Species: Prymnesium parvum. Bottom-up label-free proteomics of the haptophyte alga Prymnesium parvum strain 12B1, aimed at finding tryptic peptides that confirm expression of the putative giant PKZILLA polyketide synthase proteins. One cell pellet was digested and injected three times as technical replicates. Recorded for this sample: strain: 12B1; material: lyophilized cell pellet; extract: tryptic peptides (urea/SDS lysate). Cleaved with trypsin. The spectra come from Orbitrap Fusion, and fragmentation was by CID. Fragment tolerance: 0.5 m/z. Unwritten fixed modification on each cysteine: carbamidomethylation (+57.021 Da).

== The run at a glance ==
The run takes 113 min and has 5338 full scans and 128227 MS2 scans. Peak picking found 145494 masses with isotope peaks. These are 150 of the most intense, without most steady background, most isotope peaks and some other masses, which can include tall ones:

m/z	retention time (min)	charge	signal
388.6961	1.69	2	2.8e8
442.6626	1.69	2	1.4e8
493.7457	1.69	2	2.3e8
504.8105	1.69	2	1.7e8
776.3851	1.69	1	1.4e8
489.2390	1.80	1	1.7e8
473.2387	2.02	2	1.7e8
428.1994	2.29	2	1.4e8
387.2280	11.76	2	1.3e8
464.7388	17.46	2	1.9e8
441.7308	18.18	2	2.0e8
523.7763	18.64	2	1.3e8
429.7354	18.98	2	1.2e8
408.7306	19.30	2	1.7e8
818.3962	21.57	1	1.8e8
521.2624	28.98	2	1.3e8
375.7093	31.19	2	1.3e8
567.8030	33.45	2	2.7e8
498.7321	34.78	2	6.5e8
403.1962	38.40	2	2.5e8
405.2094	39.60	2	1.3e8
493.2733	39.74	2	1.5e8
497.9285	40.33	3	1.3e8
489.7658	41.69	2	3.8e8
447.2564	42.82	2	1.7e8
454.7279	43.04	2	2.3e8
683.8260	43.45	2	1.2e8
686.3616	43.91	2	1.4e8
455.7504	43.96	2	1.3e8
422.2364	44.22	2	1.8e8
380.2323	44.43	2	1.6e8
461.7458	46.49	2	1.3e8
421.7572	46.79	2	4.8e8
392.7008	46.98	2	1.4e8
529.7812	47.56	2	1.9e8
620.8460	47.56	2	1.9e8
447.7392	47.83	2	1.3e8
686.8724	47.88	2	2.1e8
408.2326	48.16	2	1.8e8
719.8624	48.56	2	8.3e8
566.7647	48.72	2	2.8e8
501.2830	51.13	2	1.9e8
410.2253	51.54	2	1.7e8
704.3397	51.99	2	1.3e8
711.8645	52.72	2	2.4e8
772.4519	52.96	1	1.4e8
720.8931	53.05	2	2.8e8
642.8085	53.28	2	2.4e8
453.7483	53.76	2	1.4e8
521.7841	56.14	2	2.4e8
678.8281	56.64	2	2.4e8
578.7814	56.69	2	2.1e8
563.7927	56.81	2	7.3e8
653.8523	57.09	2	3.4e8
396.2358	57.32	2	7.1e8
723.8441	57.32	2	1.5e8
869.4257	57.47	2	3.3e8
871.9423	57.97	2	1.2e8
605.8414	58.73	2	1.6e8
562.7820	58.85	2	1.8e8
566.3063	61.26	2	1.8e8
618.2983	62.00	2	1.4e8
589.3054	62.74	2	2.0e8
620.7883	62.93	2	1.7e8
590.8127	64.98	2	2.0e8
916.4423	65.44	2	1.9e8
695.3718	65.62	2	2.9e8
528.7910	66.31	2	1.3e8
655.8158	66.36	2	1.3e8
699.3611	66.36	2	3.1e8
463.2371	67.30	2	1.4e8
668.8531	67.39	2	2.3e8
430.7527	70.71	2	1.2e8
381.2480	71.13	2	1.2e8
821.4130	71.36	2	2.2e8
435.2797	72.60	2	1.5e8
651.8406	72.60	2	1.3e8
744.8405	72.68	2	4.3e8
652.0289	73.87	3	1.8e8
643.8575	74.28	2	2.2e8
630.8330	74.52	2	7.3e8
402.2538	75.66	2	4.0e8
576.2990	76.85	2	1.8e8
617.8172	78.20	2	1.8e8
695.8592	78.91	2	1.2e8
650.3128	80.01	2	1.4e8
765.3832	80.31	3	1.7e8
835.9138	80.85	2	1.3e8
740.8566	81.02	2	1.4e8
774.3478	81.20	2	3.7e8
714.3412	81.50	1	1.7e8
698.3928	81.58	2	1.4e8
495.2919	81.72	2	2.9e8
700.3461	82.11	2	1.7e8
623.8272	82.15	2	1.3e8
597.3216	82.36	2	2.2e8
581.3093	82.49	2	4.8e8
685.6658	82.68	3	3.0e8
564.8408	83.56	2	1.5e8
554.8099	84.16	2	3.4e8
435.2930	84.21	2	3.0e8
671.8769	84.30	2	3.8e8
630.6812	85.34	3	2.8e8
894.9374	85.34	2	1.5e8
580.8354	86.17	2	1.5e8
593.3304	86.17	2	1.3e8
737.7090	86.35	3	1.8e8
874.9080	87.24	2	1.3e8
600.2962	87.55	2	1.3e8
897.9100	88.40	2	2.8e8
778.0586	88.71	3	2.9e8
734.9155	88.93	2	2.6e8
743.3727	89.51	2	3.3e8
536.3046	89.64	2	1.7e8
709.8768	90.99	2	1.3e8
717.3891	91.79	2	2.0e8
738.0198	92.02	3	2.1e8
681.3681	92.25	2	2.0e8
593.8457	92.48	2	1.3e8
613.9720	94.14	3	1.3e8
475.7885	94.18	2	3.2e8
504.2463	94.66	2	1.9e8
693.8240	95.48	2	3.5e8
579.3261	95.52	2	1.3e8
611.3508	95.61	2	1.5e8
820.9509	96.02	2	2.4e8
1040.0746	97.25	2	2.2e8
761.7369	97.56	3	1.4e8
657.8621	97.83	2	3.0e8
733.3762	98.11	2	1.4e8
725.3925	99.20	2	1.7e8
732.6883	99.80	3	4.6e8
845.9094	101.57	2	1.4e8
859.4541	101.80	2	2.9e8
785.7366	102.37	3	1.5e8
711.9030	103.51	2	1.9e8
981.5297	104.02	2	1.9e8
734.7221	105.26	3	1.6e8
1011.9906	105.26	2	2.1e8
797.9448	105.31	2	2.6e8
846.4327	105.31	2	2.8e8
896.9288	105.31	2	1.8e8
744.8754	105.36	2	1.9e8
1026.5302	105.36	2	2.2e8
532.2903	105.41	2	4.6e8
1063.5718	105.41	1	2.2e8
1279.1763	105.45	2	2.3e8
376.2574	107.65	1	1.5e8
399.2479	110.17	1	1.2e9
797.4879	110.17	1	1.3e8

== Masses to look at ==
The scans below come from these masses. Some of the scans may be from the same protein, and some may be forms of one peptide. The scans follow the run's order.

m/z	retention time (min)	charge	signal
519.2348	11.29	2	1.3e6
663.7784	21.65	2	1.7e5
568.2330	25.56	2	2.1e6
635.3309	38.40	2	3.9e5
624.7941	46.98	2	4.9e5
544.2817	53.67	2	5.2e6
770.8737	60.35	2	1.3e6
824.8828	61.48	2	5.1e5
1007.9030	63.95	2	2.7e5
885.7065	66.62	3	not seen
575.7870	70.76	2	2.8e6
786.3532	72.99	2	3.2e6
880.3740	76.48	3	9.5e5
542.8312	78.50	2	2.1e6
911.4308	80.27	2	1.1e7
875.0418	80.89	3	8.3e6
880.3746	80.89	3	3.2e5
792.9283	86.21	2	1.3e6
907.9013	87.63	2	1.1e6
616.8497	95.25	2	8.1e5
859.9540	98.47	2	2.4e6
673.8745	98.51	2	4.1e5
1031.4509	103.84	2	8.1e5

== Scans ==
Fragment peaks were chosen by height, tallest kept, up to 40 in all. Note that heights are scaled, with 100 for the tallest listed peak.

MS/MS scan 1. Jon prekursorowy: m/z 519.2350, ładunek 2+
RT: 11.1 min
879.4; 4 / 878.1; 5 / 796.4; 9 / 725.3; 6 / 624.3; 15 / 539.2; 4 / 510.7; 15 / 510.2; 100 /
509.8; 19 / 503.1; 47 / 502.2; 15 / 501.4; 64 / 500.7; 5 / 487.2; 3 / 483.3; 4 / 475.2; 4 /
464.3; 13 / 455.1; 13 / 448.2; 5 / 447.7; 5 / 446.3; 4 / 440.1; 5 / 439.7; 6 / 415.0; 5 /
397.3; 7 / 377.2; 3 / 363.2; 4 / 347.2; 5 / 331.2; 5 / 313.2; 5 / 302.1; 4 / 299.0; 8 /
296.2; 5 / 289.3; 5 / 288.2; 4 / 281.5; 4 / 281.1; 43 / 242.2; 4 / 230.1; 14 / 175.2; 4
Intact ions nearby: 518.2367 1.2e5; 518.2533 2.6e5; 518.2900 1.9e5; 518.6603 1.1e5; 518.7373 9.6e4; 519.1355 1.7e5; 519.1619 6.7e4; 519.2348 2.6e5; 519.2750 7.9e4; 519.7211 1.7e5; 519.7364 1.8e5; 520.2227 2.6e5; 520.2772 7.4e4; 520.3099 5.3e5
Assignments:
175.2 y1
242.2 b2
296.2 b3-NH3
313.2 b3
363.2 y6++
377.2 y3
397.3 b4-NH3
455.1 y8++
464.3 y4
510.2 precursor-H2O++
624.3 y5
725.3 y6
796.4 y7
Possible sequences:
1. QLATCSSDR [near certain, 99%]
Source protein: Protein SEC13 homolog (AB1Y20_009814, A0AB34K352)

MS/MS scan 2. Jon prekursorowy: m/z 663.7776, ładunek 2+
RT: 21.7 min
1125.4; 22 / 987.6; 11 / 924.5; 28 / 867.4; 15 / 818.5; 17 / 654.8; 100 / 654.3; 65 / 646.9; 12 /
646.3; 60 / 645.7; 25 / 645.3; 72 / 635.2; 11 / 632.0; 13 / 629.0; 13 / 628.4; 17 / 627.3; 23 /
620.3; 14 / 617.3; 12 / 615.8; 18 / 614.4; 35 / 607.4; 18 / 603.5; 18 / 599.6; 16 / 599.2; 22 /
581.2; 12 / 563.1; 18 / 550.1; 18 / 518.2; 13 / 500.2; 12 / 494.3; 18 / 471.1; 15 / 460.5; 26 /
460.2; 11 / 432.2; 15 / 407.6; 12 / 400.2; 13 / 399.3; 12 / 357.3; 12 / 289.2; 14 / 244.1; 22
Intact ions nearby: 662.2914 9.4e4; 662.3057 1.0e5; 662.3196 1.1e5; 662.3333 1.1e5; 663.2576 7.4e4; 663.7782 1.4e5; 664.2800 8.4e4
Assignments:
289.2 b3 or y3
500.2 b5-H2O
518.2 b5
607.4 y6
620.3 y12++
654.8 precursor-H2O++
867.4 b8
924.5 y9
Possible sequences:
1. SNSNDDSFGNAAK [near certain, 99%]
Source protein: Protein kinase domain-containing protein (AB1Y20_014557, A0AB34ICM9)

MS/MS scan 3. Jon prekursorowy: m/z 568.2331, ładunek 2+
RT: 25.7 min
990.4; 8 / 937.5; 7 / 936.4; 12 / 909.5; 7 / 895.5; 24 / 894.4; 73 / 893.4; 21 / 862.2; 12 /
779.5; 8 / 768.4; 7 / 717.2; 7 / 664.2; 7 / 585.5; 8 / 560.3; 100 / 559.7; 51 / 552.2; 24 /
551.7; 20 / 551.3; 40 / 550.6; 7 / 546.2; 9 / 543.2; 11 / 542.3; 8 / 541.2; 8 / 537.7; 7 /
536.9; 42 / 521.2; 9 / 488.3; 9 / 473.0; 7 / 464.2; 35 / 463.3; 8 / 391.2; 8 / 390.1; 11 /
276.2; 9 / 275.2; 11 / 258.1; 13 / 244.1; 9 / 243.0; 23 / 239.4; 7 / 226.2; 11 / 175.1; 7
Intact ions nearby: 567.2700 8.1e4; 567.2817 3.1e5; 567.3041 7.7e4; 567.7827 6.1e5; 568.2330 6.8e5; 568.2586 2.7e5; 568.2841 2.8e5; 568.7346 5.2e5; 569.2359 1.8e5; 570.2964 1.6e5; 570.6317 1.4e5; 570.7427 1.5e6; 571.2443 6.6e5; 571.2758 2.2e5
Assignments:
226.2 b2-NH3
243.0 b2
258.1 y2-NH3
275.2 y2
390.1 y3
473.0 b4
542.3 b5-H2O
543.2 b5-NH3
560.3 b5
893.4 y7
Possible sequences:
1. NQDDSWDQK [near certain, 99%]
Source protein: Protein SEC13 homolog (AB1Y20_009814, A0AB34K352)

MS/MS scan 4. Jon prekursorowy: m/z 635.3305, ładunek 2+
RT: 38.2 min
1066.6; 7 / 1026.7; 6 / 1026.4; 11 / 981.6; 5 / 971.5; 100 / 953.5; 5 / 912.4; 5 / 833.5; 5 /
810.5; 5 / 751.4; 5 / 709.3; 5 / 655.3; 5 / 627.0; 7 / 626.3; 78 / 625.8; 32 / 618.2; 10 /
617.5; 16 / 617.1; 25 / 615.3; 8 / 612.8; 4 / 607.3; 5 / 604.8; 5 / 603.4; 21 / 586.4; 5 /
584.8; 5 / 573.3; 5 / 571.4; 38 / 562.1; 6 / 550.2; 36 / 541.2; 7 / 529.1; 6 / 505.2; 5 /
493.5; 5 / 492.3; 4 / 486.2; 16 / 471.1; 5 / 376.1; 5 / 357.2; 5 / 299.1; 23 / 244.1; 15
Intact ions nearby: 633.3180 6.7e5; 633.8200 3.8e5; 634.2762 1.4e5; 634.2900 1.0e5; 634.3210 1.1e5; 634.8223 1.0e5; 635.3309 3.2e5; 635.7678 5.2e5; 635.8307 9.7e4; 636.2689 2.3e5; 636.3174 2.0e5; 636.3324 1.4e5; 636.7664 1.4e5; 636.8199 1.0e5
Assignments:
244.1 y2
299.1 b3
357.2 y3
486.2 y9++
550.2 y10++
626.3 precursor-H2O++
953.5 y9-H2O
971.5 y9
1026.4 b10
Possible sequences:
1. AVQPGTQCALPK [likely, 65%]
2. another sequence or form [long shot, 35%]
Source protein: Peptidase M14 domain-containing protein (AB1Y20_022171, A0AB34JG36), if the peptide is right

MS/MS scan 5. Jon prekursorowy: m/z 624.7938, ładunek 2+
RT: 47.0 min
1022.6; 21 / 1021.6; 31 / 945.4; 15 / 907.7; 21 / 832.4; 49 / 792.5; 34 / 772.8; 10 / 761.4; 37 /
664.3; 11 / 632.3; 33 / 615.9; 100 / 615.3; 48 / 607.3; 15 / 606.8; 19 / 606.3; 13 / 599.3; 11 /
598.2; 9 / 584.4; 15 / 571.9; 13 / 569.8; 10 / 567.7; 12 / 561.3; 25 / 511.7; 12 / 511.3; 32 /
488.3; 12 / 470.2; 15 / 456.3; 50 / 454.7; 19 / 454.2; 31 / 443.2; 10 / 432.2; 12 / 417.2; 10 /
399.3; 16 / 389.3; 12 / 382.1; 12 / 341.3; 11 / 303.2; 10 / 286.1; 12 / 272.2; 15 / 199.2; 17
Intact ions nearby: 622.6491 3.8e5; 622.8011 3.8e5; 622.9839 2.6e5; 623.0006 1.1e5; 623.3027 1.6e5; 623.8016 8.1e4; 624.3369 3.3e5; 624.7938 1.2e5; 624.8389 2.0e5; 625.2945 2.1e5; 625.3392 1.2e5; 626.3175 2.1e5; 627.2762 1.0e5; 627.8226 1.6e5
Assignments:
286.1 b3-H2O or y2-NH3
303.2 y2
389.3 a4
399.3 b4-H2O
417.2 b4
432.2 y3
470.2 b5-H2O
488.3 b5
561.3 y4
599.3 b6-H2O
615.9 precursor-H2O++
632.3 y5
761.4 y6
832.4 y7
945.4 y8
Possible sequences:
1. MATIAEAEEQR [near certain, 99%]
Source protein: EF-hand domain-containing protein (AB1Y20_012464, A0AB34IIX9)

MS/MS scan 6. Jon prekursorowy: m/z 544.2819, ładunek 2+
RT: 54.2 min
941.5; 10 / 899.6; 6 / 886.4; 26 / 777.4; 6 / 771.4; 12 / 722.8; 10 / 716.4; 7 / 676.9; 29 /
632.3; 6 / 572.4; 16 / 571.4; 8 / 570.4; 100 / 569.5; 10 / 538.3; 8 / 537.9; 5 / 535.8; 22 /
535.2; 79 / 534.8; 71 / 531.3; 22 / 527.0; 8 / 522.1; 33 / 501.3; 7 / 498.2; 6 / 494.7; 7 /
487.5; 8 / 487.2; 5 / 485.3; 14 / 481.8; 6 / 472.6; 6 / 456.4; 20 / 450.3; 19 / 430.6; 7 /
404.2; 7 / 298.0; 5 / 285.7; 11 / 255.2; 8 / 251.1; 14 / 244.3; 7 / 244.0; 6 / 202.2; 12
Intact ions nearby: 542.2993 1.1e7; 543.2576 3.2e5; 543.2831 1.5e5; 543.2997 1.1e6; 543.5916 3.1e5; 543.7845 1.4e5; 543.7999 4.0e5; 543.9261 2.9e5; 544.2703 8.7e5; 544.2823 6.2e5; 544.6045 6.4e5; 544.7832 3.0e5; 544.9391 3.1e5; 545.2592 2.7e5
Assignments:
202.2 b2
285.7 y5++
404.2 b4
456.4 y4
487.5 y9++
501.3 b5-H2O
535.2 precursor-H2O++
569.5 y5
632.3 b6
771.4 y7
886.4 y8
941.5 b9
Possible sequences:
1. NSDSDLPLVK [near certain, 99%]
Source protein: Bestrophin homolog (AB1Y20_016817, A0AB34IC65)

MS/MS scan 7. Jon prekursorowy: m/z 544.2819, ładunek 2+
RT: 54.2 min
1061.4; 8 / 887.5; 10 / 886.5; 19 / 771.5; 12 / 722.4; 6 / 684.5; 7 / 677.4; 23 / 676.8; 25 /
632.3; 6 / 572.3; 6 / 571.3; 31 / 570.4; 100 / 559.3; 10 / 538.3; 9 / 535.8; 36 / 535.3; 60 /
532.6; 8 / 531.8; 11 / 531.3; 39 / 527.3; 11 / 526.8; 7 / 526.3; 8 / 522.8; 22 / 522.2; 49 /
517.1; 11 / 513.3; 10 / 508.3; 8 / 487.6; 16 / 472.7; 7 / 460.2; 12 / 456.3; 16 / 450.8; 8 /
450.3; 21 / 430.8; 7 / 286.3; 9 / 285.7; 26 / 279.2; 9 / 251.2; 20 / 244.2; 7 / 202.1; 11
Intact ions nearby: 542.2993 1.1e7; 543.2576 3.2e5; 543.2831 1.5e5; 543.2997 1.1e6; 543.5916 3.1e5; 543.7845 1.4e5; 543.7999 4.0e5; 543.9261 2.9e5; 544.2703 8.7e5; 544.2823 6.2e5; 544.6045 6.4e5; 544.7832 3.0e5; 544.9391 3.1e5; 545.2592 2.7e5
Same precursor as scan 6 and at about the same time. Recurring here: that scan's b2, b6, y4, y7, y8 and y9++.
Assignments:
202.1 b2
456.3 y4
487.6 y9++
535.3 precursor-H2O++
632.3 b6
684.5 y6
771.5 y7
886.5 y8
887.5 y8 iso1
Possible sequences:
1. NSDSDLPLVK [near certain, 99%]
Source protein: Bestrophin homolog (AB1Y20_016817, A0AB34IC65)

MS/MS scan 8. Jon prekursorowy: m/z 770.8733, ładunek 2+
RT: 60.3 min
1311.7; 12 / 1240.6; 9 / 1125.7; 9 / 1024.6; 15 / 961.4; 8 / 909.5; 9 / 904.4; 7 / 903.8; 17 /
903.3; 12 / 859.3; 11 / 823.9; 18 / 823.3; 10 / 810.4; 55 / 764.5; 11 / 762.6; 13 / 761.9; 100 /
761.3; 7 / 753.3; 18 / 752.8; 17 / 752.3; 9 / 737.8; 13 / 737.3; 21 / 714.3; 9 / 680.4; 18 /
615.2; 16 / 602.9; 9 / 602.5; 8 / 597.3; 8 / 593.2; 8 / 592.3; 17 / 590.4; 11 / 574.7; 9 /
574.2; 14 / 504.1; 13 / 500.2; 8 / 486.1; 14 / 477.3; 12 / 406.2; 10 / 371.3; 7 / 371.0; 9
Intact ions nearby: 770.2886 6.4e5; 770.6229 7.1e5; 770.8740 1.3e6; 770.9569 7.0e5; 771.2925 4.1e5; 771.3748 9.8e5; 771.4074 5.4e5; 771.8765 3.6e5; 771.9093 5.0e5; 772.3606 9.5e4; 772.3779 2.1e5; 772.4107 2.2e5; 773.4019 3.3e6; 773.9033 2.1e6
Assignments:
406.2 y4
477.3 y5
500.2 b5-NH3
590.4 y6
615.2 b6-NH3
714.3 b7-NH3
753.3 y7
761.9 precursor-H2O++
810.4 y8
909.5 y9
1024.6 y10
1125.7 y11
1240.6 y12
1311.7 y13
Possible sequences:
1. QTADTDVGYLATASK [near certain, 99%]
Source protein: ADP,ATP carrier protein (AB1Y20_023383, A0AB34JGU7)

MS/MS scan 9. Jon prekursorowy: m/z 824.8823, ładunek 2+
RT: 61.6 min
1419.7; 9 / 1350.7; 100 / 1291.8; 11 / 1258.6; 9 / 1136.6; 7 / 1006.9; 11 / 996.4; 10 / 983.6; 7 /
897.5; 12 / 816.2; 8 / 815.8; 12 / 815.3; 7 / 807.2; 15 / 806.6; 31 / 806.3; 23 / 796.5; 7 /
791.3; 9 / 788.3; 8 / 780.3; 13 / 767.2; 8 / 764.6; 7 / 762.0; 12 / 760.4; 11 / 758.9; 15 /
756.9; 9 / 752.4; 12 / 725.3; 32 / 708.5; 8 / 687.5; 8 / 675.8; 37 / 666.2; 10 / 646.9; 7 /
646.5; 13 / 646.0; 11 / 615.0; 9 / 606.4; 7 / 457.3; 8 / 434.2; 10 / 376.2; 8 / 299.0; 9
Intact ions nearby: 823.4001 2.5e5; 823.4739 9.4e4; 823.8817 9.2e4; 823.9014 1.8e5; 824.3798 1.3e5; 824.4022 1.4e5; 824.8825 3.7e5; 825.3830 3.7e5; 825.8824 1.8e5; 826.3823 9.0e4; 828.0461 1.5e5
Assignments:
299.0 b3
666.2 y6
675.8 y12++
725.3 y13++
752.4 b7
780.3 y14-H2O++
815.8 precursor-H2O++
897.5 y8
983.6 b9
996.4 y9
1350.7 y12
Possible sequences:
1. AQVPEQVCASDVMSK [very likely, 90%]
Source protein: CBS domain-containing protein (AB1Y20_007194, A0AB34IWR9)

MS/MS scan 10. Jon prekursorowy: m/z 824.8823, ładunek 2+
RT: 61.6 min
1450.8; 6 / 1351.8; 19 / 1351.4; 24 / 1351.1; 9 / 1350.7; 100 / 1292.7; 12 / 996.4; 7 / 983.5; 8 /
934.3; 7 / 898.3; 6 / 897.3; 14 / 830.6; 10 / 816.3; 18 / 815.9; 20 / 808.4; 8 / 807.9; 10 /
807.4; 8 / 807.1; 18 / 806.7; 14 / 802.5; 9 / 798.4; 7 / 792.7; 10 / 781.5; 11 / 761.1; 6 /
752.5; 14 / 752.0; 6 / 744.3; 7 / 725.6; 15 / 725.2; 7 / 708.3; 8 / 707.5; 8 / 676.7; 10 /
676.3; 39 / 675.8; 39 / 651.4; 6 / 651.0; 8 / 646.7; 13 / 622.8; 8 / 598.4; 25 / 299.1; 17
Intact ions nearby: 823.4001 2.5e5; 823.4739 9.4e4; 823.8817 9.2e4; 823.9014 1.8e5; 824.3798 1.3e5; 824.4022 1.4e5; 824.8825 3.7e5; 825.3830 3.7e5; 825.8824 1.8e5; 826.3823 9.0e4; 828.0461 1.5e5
Same precursor as scan 9 and at about the same time. Recurring here: scan 9's b3, b7, b9, y8, y9, y12, y12++ and y13++.
Assignments:
299.1 b3
676.3 y12++
725.6 y13++
752.5 b7
815.9 precursor-H2O++
897.3 y8
898.3 y8 iso1
983.5 b9
996.4 y9
1350.7 y12
Possible sequences:
1. AQVPEQVCASDVMSK [very likely, 90%]
Source protein: CBS domain-containing protein (AB1Y20_007194, A0AB34IWR9)

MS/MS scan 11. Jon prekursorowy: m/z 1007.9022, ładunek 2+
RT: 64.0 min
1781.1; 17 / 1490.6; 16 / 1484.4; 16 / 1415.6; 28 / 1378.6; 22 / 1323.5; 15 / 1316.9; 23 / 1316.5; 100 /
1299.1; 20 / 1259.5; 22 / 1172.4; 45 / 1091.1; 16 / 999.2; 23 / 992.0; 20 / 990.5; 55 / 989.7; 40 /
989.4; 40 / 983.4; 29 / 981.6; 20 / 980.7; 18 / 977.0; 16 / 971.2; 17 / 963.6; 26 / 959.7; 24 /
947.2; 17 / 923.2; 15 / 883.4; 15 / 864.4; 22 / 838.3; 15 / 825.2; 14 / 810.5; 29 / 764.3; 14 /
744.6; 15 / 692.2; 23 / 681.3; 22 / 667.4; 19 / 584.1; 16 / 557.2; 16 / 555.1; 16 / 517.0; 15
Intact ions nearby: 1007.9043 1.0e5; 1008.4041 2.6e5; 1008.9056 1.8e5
Assignments:
667.4 y5
681.3 b6-H2O
810.5 y6-NH3
999.2 precursor-H2O++
1172.4 y10
1259.5 y11
1316.5 y12
1415.6 y13
Possible sequences:
1. YAYDSVGSSSNGCSEEFR [very likely, 90%]
Source protein: Peptidase M14 domain-containing protein (AB1Y20_022171, A0AB34JG36)

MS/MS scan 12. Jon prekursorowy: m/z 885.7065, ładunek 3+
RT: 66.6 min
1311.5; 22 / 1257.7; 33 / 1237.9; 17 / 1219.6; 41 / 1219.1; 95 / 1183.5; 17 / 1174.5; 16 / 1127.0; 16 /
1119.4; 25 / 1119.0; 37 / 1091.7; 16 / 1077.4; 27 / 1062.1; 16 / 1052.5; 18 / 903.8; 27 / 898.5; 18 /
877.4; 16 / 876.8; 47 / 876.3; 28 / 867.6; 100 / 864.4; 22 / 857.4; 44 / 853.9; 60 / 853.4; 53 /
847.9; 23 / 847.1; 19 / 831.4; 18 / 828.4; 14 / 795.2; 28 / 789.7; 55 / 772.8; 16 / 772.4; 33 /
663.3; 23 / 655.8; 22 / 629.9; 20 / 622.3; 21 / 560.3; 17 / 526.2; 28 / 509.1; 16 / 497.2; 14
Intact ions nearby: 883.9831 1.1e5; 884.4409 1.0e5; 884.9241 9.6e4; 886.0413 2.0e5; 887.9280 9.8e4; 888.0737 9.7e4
Assignments:
655.8 y11++
789.7 y14++ or y21+++
795.2 b15++
831.4 b8-H2O
903.8 y16++
1052.5 y19-H2O++
1077.4 b10
1119.0 y20++
1174.5 y21-H2O++
1183.5 y21++
1219.1 y22++
Possible sequences:
1. AM[Oxidation]AEDTDVIDGPNDEGEM[Oxidation]FERPGK [very likely, 90%]
Source protein: Cytochrome c domain-containing protein (AB1Y20_002227, A0AB34J8C5)

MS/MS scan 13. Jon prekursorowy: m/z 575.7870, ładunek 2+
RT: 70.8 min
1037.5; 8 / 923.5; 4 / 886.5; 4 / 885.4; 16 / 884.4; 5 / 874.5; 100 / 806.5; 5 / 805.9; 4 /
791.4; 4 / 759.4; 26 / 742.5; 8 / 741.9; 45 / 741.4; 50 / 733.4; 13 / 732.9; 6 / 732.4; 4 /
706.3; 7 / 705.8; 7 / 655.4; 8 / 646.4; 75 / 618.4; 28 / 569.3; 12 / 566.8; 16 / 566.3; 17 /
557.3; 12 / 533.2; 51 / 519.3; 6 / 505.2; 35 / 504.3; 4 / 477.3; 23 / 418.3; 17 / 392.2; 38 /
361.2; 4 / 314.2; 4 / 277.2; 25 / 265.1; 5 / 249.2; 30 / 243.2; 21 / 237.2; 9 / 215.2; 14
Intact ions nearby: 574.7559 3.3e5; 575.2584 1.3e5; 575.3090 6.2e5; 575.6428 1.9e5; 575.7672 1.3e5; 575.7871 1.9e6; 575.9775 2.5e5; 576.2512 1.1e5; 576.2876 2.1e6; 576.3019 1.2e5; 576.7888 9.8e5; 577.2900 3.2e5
Assignments:
249.2 a2
277.2 b2
361.2 y3
392.2 b3
418.3 y4
477.3 a4
505.2 b4
519.3 y9++
533.2 y5
566.8 precursor-H2O++
618.4 b5
646.4 y6
733.4 b6
759.4 y7
874.5 y8
1037.5 y9
Possible sequences:
1. IYDIIDGGER [near certain, 99%]
Source protein: Protein SEC13 homolog (AB1Y20_009814, A0AB34K352)

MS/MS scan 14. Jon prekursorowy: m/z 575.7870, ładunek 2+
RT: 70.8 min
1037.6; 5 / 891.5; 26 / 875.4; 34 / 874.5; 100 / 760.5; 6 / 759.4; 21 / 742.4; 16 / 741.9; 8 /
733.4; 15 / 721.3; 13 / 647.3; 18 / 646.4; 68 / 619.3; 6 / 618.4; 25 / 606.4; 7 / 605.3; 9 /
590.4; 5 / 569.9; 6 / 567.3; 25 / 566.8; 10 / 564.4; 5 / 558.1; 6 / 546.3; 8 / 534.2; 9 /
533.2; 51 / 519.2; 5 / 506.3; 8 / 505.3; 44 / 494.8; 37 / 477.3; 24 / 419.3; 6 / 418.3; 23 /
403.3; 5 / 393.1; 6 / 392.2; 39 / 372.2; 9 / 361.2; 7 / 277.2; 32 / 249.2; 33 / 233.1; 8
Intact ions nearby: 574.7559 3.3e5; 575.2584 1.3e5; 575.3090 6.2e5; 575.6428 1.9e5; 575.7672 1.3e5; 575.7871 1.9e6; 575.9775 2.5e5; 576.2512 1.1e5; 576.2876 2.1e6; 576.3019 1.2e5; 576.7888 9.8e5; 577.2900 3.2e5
Same precursor as scan 13 and at about the same time. Recurring here: that scan's y3, y4, y5, y6, y7, y8, y9 and y9++.
Assignments:
249.2 a2
277.2 b2
361.2 y3
392.2 b3
393.1 b3 iso1
418.3 y4
419.3 y4 iso1
477.3 a4
505.3 b4
506.3 b4 iso1
519.2 y9++
533.2 y5
534.2 y5 iso1
566.8 precursor-H2O++
590.4 a5
618.4 b5
619.3 b5 iso1
646.4 y6
647.3 y6 iso1
733.4 b6
742.4 y7-NH3
759.4 y7
760.5 y7 iso1
874.5 y8
875.4 y8 iso1
1037.6 y9
Possible sequences:
1. IYDIIDGGER [near certain, 99%]
Source protein: Protein SEC13 homolog (AB1Y20_009814, A0AB34K352)

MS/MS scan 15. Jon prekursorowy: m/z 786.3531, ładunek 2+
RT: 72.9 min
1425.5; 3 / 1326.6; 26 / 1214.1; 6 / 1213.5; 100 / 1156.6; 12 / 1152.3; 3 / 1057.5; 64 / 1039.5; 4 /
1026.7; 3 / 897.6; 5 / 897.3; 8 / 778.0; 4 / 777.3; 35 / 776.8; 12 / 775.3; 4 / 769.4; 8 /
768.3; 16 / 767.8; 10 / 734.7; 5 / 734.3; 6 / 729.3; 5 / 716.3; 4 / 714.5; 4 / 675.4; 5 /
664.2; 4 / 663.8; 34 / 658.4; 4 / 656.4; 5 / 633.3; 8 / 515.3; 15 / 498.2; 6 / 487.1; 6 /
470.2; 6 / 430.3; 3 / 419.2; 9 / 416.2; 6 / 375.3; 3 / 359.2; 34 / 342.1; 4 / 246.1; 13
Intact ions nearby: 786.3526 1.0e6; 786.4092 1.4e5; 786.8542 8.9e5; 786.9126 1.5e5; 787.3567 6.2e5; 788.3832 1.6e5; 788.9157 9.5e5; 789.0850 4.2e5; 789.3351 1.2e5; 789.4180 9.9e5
Assignments:
246.1 b2
342.1 b3-NH3
359.2 b3
375.3 y3
416.2 b4
498.2 b5-NH3
515.3 b5
633.3 y5
658.4 b6-NH3
663.8 y11++
675.4 b6
716.3 y6-H2O
729.3 y12++
734.3 y6
777.3 precursor-H2O++
897.3 y7
1039.5 y8-H2O
1057.5 y8
1156.6 y9
1213.5 y10
1326.6 y11
1425.5 b12
Possible sequences:
1. NMIGVCYTEEEVK [near certain, 99%]
Source protein: Cytochrome c domain-containing protein (AB1Y20_002227, A0AB34J8C5)

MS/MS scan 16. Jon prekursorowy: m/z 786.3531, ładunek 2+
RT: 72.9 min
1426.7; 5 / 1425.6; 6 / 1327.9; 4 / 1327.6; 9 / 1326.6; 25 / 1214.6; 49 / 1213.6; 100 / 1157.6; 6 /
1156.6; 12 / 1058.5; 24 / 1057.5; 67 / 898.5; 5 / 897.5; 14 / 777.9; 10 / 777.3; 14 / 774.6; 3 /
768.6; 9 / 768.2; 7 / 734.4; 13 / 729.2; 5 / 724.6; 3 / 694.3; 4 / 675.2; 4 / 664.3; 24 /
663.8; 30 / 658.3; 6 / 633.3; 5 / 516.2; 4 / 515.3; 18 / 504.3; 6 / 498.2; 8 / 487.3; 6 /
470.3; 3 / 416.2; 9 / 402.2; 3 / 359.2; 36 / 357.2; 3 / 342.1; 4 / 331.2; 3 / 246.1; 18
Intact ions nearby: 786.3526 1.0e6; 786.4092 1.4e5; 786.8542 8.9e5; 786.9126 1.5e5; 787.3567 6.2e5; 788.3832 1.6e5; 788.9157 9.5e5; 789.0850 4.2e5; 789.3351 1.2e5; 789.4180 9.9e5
The same precursor as scan 15 and at about the same time. Shared peaks include scan 15's y5, y6, y7, y8, y9, y10, y11++ and y12++.
Assignments:
246.1 b2 or y2
331.2 a3
342.1 b3-NH3
357.2 y3-H2O
359.2 b3
416.2 b4
498.2 b5-NH3
504.3 y4
515.3 b5
516.2 b5 iso1
633.3 y5
658.3 b6-NH3
663.8 y11++
675.2 b6
729.2 y12++
734.4 y6
777.3 precursor-H2O++
897.5 y7
898.5 y7 iso1
1057.5 y8
1058.5 y8 iso1
1156.6 y9
1157.6 y9 iso1
1213.6 y10
1214.6 y10 iso1
1326.6 b11 or y11
1425.6 b12
1426.7 b12 iso1
Possible sequences:
1. NMIGVCYTEEEVK [near certain, 99%]
Source protein: Cytochrome c domain-containing protein (AB1Y20_002227, A0AB34J8C5)

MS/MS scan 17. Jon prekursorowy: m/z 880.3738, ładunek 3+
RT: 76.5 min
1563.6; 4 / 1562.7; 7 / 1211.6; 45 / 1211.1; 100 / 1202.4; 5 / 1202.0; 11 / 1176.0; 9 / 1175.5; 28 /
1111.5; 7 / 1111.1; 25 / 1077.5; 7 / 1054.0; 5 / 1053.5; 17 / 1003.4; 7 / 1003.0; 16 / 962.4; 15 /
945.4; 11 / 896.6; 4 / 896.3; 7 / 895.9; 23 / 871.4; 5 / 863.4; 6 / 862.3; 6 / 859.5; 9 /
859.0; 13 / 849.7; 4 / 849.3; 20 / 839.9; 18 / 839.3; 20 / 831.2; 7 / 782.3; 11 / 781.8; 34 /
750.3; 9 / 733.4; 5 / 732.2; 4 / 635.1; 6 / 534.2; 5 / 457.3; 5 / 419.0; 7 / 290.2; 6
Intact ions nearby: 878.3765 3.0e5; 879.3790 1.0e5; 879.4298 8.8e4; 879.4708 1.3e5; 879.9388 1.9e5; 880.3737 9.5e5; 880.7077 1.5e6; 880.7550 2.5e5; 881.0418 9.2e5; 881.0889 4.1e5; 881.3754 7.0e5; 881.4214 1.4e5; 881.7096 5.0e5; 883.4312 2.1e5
Relative to scan 12, the neutral mass is about 16.00 Da lighter. Shared peaks include that scan's b10. Moved by the same mass, divided by the ion's charge: that scan's y16++ to 895.9, y20++ to 1111.1, y21++ to 1175.5, y22++ to 1211.1.
Assignments:
290.2 b3
419.0 b4
457.3 y4
534.2 b5
635.1 b6
732.2 b7-H2O
733.4 y6
750.3 b7
781.8 y14++
831.2 b8-H2O
839.3 y15++
849.3 b8
895.9 y16++
962.4 b9
1003.0 y18++
1053.5 y19++
1077.5 b10
1111.1 y20++
1175.5 y21++
1202.0 y22-H2O++
1211.1 y22++
1562.7 y14
1563.6 y14 iso1
Possible sequences:
1. AM[Oxidation]AEDTDVIDGPNDEGEMFERPGK [very likely, 90%]
Source protein: Cytochrome c domain-containing protein (AB1Y20_002227, A0AB34J8C5)

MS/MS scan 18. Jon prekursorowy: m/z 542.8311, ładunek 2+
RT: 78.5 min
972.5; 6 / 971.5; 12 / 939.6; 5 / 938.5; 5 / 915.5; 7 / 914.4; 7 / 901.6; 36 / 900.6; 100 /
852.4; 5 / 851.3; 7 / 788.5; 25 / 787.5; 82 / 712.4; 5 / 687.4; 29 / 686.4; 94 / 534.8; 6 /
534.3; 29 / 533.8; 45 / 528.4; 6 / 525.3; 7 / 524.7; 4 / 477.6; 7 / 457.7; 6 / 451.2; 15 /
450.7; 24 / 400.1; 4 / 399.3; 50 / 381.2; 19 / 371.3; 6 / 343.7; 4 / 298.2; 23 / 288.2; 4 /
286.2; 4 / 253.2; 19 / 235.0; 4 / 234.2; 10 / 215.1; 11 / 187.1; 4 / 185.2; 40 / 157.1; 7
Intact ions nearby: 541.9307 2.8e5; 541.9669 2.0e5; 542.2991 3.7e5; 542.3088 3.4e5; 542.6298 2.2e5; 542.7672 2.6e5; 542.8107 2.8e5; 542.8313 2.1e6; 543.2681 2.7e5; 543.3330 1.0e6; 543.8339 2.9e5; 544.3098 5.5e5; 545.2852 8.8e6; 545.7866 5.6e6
Assignments:
157.1 a2
185.2 b2
286.2 y5-H2O++
298.2 b3
343.7 y6++
371.3 a4
381.2 b4-H2O
399.3 b4
450.7 y8++
533.8 precursor-H2O++
686.4 y6
687.4 y6 iso1
787.5 y7
788.5 y7 iso1
900.6 y8
901.6 y8 iso1
938.5 b9
971.5 y9
972.5 y9 iso1
Possible sequences:
1. IAITPIDTLK [near certain, 99%]
Source protein: ADP,ATP carrier protein (AB1Y20_023383, A0AB34JGU7)

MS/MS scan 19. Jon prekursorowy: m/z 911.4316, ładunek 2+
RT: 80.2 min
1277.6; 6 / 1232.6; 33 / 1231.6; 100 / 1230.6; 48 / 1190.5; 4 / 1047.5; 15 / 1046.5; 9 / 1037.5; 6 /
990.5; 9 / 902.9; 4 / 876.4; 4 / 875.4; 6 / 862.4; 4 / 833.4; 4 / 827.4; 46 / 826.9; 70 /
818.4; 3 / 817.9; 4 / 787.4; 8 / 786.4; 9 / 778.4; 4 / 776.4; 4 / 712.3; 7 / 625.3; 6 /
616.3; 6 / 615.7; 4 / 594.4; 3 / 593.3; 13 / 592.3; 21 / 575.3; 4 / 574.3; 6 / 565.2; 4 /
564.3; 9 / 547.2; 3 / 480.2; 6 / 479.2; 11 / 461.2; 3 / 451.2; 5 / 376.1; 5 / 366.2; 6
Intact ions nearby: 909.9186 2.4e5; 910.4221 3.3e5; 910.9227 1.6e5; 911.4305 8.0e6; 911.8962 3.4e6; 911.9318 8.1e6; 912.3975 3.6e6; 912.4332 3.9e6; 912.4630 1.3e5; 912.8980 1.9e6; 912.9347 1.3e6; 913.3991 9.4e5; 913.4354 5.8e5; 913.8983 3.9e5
Assignments:
451.2 a4
461.2 b4-H2O
479.2 b4
564.3 a5
574.3 b5-H2O
592.3 b5
776.4 b7
786.4 y7
1046.5 y9
1230.6 y11
Possible sequences:
1. LSDYLPSPYPNEEAAR [very likely, 90%]
Source protein: Cytochrome c domain-containing protein (AB1Y20_002227, A0AB34J8C5)

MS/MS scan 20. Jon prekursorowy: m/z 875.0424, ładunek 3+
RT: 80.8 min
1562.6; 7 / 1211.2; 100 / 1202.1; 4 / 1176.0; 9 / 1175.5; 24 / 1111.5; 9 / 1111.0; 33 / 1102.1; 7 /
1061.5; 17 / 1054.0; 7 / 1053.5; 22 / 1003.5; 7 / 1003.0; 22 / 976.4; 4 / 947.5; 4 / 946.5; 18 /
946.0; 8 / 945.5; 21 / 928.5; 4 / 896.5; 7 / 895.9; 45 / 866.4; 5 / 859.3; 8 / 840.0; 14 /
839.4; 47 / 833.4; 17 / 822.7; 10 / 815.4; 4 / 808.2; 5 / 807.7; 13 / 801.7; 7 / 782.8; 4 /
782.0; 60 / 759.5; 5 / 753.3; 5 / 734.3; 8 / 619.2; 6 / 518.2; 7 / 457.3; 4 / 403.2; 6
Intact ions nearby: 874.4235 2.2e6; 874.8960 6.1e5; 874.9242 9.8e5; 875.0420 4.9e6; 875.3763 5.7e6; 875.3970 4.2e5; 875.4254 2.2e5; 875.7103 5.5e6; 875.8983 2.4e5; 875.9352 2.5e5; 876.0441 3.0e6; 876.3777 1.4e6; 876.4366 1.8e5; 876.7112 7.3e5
Relative to scan 17, this peptide measures about 15.99 Da lighter. Shared peaks include scan 17's y14++, y15++, y16++, y18++, y19++, y20++, y21++ and y22++. Shifted by that mass: that scan's b4 to 403.2, b5 to 518.2, b6 to 619.2, b7 to 734.3, b8 to 833.4.
Assignments:
403.2 b4
457.3 y4
518.2 b5
619.2 b6
734.3 b7
753.3 y13++
782.0 y14++
807.7 y22+++
815.4 b8-H2O
833.4 b8
839.4 y15++
895.9 y16++
928.5 b9-H2O
945.5 y17++
1003.0 y18++
1053.5 y19++
1061.5 b10
1102.1 y20-H2O++
1111.0 y20++
1175.5 y21++
1211.2 y22++
1562.6 y14
Possible sequences:
1. AMAEDTDVIDGPNDEGEMFERPGK [very likely, 90%]
Source protein: Cytochrome c domain-containing protein (AB1Y20_002227, A0AB34J8C5)

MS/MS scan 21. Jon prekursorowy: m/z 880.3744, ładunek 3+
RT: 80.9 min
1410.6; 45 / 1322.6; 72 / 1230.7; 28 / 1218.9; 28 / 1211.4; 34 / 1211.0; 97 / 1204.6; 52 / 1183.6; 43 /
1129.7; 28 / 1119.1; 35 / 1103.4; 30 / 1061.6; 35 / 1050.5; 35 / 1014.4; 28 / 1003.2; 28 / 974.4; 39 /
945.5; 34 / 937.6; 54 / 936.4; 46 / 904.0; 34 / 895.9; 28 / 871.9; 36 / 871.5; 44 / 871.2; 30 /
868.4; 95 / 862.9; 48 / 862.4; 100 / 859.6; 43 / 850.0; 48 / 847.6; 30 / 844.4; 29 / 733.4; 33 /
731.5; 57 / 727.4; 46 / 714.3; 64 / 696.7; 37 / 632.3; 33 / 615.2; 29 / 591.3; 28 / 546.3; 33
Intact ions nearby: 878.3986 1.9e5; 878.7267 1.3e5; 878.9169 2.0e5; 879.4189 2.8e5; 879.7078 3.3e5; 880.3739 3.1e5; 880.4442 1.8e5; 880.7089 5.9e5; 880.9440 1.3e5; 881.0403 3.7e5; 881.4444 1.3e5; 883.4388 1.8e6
Relative to scan 12, the neutral mass is about 16.00 Da lighter. Shared peaks include that scan's y16++, y20++ and y21++.
Assignments:
591.3 a6
733.4 y6
847.6 y15++
871.5 b17-H2O++
904.0 y16++
1061.6 y19++ or b10
1119.1 y20++
1183.6 y21++
1218.9 y22++ or b22++
Possible sequences:
1. AMAEDTDVIDGPNDEGEM[Oxidation]FERPGK [toss-up, 55%]
2. AM[Oxidation]AEDTDVIDGPNDEGEMFERPGK [long shot, 35%]
The fragments leave the site open.
Source protein: Cytochrome c domain-containing protein (AB1Y20_002227, A0AB34J8C5)

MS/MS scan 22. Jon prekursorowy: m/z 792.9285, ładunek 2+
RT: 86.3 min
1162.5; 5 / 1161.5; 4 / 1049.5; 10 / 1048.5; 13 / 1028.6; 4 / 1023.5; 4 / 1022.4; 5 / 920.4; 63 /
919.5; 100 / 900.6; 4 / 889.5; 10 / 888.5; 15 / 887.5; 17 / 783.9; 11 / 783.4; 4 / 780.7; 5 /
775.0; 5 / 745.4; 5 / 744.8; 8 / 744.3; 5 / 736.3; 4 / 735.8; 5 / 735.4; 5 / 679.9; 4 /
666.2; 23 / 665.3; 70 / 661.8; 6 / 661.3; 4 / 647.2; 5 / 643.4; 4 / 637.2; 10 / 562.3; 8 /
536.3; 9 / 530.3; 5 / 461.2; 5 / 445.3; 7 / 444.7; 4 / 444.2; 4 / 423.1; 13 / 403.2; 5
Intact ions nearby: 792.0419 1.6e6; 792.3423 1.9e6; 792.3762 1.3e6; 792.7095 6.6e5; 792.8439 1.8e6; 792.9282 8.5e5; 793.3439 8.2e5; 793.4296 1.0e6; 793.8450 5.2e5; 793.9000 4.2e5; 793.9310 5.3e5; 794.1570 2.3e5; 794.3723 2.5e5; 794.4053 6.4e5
Assignments:
530.3 y4
643.4 y5
679.9 y11++
783.9 precursor-H2O++
900.6 y7
1028.6 y8
Possible sequences:
1. LLSNEQEQLELLR [very likely, 90%]
Source protein: Calmodulin (AB1Y20_007640, A0AB34IXI7)

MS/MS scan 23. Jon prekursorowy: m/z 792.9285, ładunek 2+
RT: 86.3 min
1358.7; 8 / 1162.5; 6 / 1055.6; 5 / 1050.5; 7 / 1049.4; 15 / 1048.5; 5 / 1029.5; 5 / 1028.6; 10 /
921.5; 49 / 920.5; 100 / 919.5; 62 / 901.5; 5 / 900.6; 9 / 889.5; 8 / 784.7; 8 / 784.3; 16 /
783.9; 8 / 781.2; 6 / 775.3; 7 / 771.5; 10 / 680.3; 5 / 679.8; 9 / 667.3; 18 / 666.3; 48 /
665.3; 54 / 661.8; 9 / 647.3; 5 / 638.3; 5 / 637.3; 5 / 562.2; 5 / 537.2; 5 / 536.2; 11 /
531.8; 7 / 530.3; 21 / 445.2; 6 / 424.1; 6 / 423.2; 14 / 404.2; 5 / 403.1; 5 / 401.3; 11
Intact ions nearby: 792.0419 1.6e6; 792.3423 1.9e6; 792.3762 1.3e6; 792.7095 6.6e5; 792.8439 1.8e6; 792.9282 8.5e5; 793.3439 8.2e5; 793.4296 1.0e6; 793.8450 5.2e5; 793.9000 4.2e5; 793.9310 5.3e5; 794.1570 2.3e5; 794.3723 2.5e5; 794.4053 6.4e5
The same precursor as scan 22 and at about the same time. The peaks in common include scan 22's y4, y7, y8 and y11++.
Assignments:
401.3 y3
530.3 y4
679.8 y11++
771.5 y6
784.3 precursor-H2O++
900.6 y7
901.5 y7 iso1
1028.6 y8
1029.5 y8 iso1
1055.6 b9
1358.7 y11
Possible sequences:
1. LLSNEQEQLELLR [near certain, 99%]
Source protein: Calmodulin (AB1Y20_007640, A0AB34IXI7)

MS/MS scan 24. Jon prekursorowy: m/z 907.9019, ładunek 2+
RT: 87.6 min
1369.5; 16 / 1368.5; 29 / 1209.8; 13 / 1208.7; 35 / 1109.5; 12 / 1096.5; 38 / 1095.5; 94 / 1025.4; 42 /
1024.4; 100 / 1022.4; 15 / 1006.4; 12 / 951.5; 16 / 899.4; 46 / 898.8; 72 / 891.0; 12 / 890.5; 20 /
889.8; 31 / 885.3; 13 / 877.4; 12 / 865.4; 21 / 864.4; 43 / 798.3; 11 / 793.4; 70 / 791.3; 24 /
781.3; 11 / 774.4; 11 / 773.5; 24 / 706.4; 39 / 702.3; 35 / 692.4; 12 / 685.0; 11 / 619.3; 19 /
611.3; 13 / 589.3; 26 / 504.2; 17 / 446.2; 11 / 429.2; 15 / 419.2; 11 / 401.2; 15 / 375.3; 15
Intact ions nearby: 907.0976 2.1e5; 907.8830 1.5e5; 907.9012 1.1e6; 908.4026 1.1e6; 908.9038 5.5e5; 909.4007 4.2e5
Assignments:
375.3 y3
419.2 a4
429.2 b4-H2O
504.2 y4
589.3 b5-H2O
619.3 y5
685.0 y12++
692.4 a6
702.3 b6-H2O
706.4 y6
773.5 b7-H2O
774.4 b7-H2O iso1
791.3 b7
793.4 y7
864.4 y8
865.4 y8 iso1
898.8 precursor-H2O++
951.5 b8
1006.4 y9-H2O
1022.4 b9
1024.4 y9
1025.4 y9 iso1
1095.5 y10
1096.5 y10 iso1
1109.5 b10
1208.7 y11
1209.8 y11 iso1
1368.5 y12
1369.5 y12 iso1
Possible sequences:
1. EFGLCLACASSDETVR [near certain, 99%]
Source protein: Protein SEC13 homolog (AB1Y20_009814, A0AB34K352)

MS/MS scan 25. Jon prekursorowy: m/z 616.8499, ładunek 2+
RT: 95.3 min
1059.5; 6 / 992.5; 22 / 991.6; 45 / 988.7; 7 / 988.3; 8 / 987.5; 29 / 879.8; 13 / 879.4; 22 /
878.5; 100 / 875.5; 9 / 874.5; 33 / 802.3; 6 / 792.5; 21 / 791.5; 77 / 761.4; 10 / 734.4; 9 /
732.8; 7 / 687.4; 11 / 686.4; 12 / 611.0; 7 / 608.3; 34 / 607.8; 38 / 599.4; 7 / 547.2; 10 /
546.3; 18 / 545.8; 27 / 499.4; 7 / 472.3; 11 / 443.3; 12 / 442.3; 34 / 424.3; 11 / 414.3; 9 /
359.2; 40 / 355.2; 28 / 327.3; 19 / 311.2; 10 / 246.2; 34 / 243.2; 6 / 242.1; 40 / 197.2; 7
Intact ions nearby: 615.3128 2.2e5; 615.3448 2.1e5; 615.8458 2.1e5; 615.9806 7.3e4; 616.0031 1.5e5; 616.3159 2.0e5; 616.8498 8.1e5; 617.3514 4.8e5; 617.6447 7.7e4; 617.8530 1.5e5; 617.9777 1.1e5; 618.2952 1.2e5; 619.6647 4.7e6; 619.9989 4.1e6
Assignments:
242.1 b3
246.2 y2
327.3 a4
355.2 b4
359.2 y3
414.3 a5
424.3 b5-H2O
442.3 b5
443.3 b5 iso1
472.3 y4
499.4 b6
545.8 y10++
607.8 precursor-H2O++
734.4 y6
761.4 b8
791.5 y7
792.5 y7 iso1
874.5 b9
875.5 b9 iso1
878.5 y8
879.4 y8 iso1
987.5 b10
988.3 b10 iso1
991.6 y9
992.5 y9 iso1
Possible sequences:
1. AAVLSGDFLLAR [near certain, 99%]
Source protein: Uncharacterized protein (AB1Y20_007514, A0AB34IX83)

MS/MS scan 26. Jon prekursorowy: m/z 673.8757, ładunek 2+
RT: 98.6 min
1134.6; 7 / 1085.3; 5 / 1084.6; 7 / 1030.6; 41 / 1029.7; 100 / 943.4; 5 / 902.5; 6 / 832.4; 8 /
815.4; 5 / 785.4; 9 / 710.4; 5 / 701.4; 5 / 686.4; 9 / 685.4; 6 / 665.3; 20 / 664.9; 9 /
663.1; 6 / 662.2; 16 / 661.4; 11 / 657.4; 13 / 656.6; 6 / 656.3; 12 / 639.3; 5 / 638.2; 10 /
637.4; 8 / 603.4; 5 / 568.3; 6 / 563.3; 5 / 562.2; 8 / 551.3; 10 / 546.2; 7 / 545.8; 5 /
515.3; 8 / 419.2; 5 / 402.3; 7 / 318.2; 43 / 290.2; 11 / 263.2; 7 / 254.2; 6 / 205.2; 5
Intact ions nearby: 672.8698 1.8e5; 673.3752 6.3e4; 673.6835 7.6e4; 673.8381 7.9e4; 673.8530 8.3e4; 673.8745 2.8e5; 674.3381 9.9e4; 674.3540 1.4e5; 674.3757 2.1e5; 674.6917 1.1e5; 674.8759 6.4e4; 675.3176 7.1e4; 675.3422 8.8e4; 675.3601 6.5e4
Assignments:
205.2 b2
290.2 a3
318.2 b3
515.3 y9++
562.2 b5
661.4 b6
664.9 precursor-H2O++
686.4 y6
785.4 y7
1029.7 y9
1030.6 y9 iso1
Possible sequences:
1. M[Oxidation]GLPFVANQLLK [very likely, 90%]
Source protein: Uncharacterized protein (AB1Y20_016704, A0AB34IEB5)

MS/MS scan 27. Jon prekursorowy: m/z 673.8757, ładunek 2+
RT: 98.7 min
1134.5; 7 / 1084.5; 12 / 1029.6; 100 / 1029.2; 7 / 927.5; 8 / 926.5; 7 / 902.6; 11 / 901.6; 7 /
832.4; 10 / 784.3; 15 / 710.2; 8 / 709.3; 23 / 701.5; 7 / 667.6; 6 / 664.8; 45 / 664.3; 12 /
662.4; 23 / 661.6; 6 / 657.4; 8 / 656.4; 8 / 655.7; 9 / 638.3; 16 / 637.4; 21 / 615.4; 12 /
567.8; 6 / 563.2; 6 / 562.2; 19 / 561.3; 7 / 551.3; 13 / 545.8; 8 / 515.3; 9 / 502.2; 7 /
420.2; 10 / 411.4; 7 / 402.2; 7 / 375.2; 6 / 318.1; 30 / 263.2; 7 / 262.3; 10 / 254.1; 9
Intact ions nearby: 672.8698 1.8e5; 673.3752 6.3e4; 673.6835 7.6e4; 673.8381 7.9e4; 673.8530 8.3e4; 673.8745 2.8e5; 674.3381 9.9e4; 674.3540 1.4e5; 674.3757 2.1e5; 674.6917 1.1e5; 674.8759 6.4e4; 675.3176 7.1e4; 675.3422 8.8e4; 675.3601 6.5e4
Same precursor as scan 26 and at about the same time. The peaks in common include scan 26's b3, b5, y9 and y9++.
Assignments:
318.1 b3
515.3 y9++
562.2 b5
563.2 b5 iso1
615.4 y5
664.8 precursor-H2O++
1029.6 y9
Possible sequences:
1. M[Oxidation]GLPFVANQLLK [very likely, 90%]
Source protein: Uncharacterized protein (AB1Y20_016704, A0AB34IEB5)

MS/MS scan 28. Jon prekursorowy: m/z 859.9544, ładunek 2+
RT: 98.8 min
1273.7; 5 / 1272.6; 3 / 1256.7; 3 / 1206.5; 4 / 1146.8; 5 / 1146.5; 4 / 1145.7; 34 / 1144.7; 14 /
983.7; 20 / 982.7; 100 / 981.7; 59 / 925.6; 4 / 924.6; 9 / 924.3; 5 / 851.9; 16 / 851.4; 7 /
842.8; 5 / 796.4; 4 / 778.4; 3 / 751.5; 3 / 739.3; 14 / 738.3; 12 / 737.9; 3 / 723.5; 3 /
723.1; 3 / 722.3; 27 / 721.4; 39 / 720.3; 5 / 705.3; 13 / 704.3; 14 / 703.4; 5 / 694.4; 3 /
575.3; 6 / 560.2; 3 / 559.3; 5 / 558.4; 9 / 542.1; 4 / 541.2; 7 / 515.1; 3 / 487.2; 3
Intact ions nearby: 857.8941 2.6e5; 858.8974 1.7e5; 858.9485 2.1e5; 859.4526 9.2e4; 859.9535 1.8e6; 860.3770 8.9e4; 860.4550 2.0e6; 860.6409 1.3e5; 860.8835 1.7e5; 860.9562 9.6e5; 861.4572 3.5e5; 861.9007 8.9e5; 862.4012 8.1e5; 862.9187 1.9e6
Assignments:
487.2 b5-NH3
558.4 b6-NH3
575.3 b6
720.3 b7-H2O
721.4 b7-NH3
738.3 b7
851.9 precursor-NH3++
981.7 y9
1144.7 y10
1272.6 y12
Possible sequences:
1. FANNGAYPPDLSLIVK [very likely, 90%]
Source protein: Cytochrome c domain-containing protein (AB1Y20_002227, A0AB34J8C5)

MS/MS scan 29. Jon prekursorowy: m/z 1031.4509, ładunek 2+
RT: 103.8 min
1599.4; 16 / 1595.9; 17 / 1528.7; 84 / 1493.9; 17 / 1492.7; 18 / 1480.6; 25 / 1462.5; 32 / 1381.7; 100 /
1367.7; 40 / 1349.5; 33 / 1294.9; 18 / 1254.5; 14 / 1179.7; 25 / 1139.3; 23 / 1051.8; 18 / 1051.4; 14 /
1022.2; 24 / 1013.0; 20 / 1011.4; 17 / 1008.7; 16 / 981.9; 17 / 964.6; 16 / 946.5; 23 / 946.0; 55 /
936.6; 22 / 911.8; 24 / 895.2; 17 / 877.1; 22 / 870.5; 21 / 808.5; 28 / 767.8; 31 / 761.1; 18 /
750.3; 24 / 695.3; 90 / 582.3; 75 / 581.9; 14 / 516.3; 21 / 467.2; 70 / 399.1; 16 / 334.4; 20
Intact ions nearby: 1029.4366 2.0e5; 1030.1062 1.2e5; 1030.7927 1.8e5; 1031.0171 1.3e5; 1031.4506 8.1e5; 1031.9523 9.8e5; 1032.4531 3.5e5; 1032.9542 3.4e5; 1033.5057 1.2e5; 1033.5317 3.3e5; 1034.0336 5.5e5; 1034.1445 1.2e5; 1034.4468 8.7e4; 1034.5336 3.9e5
Assignments:
467.2 y3
516.3 b5-H2O
582.3 y4
695.3 y5
750.3 b7-H2O
808.5 y6
936.6 y7
1011.4 b9
1051.8 y8
1179.7 y9
1254.5 b11
1349.5 b12-H2O
1367.7 b12
1381.7 y11
1480.6 b13
1528.7 y12
1595.9 b14
Possible sequences:
1. EAFDAFSDQDQLLDYER [near certain, 99%]
Source protein: Calmodulin (AB1Y20_007640, A0AB34IXI7)

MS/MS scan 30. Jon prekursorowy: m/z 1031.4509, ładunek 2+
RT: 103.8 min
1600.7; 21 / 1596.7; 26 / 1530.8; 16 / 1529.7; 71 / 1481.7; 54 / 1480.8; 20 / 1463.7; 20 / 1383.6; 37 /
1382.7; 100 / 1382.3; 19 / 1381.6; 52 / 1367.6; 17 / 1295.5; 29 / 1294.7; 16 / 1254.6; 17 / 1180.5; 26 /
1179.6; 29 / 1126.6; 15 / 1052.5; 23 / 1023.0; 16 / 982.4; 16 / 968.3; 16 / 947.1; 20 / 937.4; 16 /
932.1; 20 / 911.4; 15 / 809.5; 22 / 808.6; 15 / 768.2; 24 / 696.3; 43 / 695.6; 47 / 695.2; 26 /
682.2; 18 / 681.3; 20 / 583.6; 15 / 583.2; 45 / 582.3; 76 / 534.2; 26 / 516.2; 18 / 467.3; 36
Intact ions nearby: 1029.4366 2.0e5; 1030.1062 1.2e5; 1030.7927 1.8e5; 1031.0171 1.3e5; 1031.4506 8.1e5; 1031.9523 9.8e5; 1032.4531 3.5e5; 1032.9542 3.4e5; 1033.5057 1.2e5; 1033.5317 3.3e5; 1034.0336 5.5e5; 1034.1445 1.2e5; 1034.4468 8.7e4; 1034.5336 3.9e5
The same precursor as scan 29 and at about the same time. Shared peaks include scan 29's b12, b13, y3, y4, y5, y6, y9 and y11.
Assignments:
467.3 y3
516.2 b5-H2O
534.2 b5
582.3 y4
681.3 b6
695.2 y5
808.6 y6
1126.6 b10
1179.6 y9
1180.5 y9 iso1
1254.6 b11
1294.7 y10
1367.6 b12
1381.6 y11
1463.7 b13-NH3
1480.8 b13
Possible sequences:
1. EAFDAFSDQDQLLDYER [near certain, 99%]
Source protein: Calmodulin (AB1Y20_007640, A0AB34IXI7)

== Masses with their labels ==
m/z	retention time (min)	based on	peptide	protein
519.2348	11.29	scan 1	QLATCSSDR	Protein SEC13 homolog (A0AB34K352)
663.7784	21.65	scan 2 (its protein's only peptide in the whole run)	SNSNDDSFGNAAK	Protein kinase domain-containing protein (A0AB34ICM9) (rests on one peptide)
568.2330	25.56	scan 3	NQDDSWDQK	Protein SEC13 homolog (A0AB34K352)
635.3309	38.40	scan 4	AVQPGTQCALPK (uncertain)	Peptidase M14 domain-containing protein (A0AB34JG36), if the peptide is right
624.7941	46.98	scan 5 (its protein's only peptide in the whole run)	MATIAEAEEQR	EF-hand domain-containing protein (A0AB34IIX9) (rests on one peptide)
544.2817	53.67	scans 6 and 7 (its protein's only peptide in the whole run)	NSDSDLPLVK	Bestrophin homolog (A0AB34IC65) (rests on one peptide)
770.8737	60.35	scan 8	QTADTDVGYLATASK	ADP,ATP carrier protein (A0AB34JGU7)
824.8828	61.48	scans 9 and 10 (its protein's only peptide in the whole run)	AQVPEQVCASDVMSK	CBS domain-containing protein (A0AB34IWR9) (rests on one peptide)
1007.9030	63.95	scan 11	YAYDSVGSSSNGCSEEFR	Peptidase M14 domain-containing protein (A0AB34JG36)
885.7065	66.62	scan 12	AM[Oxidation]AEDTDVIDGPNDEGEM[Oxidation]FERPGK	Cytochrome c domain-containing protein (A0AB34J8C5)
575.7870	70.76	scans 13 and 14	IYDIIDGGER	Protein SEC13 homolog (A0AB34K352)
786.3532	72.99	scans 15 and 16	NMIGVCYTEEEVK	Cytochrome c domain-containing protein (A0AB34J8C5)
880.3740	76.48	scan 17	AM[Oxidation]AEDTDVIDGPNDEGEMFERPGK	Cytochrome c domain-containing protein (A0AB34J8C5)
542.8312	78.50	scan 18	IAITPIDTLK	ADP,ATP carrier protein (A0AB34JGU7)
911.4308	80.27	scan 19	LSDYLPSPYPNEEAAR	Cytochrome c domain-containing protein (A0AB34J8C5)
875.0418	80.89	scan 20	AMAEDTDVIDGPNDEGEMFERPGK	Cytochrome c domain-containing protein (A0AB34J8C5)
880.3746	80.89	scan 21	AMAEDTDVIDGPNDEGEM[Oxidation]FERPGK (site uncertain)	Cytochrome c domain-containing protein (A0AB34J8C5)
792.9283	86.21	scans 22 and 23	LLSNEQEQLELLR	Calmodulin (A0AB34IXI7)
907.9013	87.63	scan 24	EFGLCLACASSDETVR	Protein SEC13 homolog (A0AB34K352)
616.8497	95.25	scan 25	AAVLSGDFLLAR	Uncharacterized protein (A0AB34IX83)
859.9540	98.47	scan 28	FANNGAYPPDLSLIVK	Cytochrome c domain-containing protein (A0AB34J8C5)
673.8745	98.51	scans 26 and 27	M[Oxidation]GLPFVANQLLK	Uncharacterized protein (A0AB34IEB5)
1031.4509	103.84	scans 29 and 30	EAFDAFSDQDQLLDYER	Calmodulin (A0AB34IXI7)

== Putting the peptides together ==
- Scans 1, 3, 13, 14 and 24: 4 peptides of Protein SEC13 homolog (AB1Y20_009814, A0AB34K352). These scans cover residues 50-58, 62-71, 140-155 and 160-168 of its 331 residues.
- Scans 8 and 18: 2 peptides of ADP,ATP carrier protein (AB1Y20_023383, A0AB34JGU7). These scans cover residues 134-143 and 236-250 of its 307 residues.
- Scans 12, 15, 16, 17, 19, 20, 21 and 28: 4 peptides of Cytochrome c domain-containing protein (AB1Y20_002227, A0AB34J8C5). These scans cover residues 95-163 of its 283 residues.
- Scans 22, 23, 29 and 30: 2 peptides of Calmodulin (AB1Y20_007640, A0AB34IXI7). These scans cover residues 148-160 and 340-356 of its 384 residues.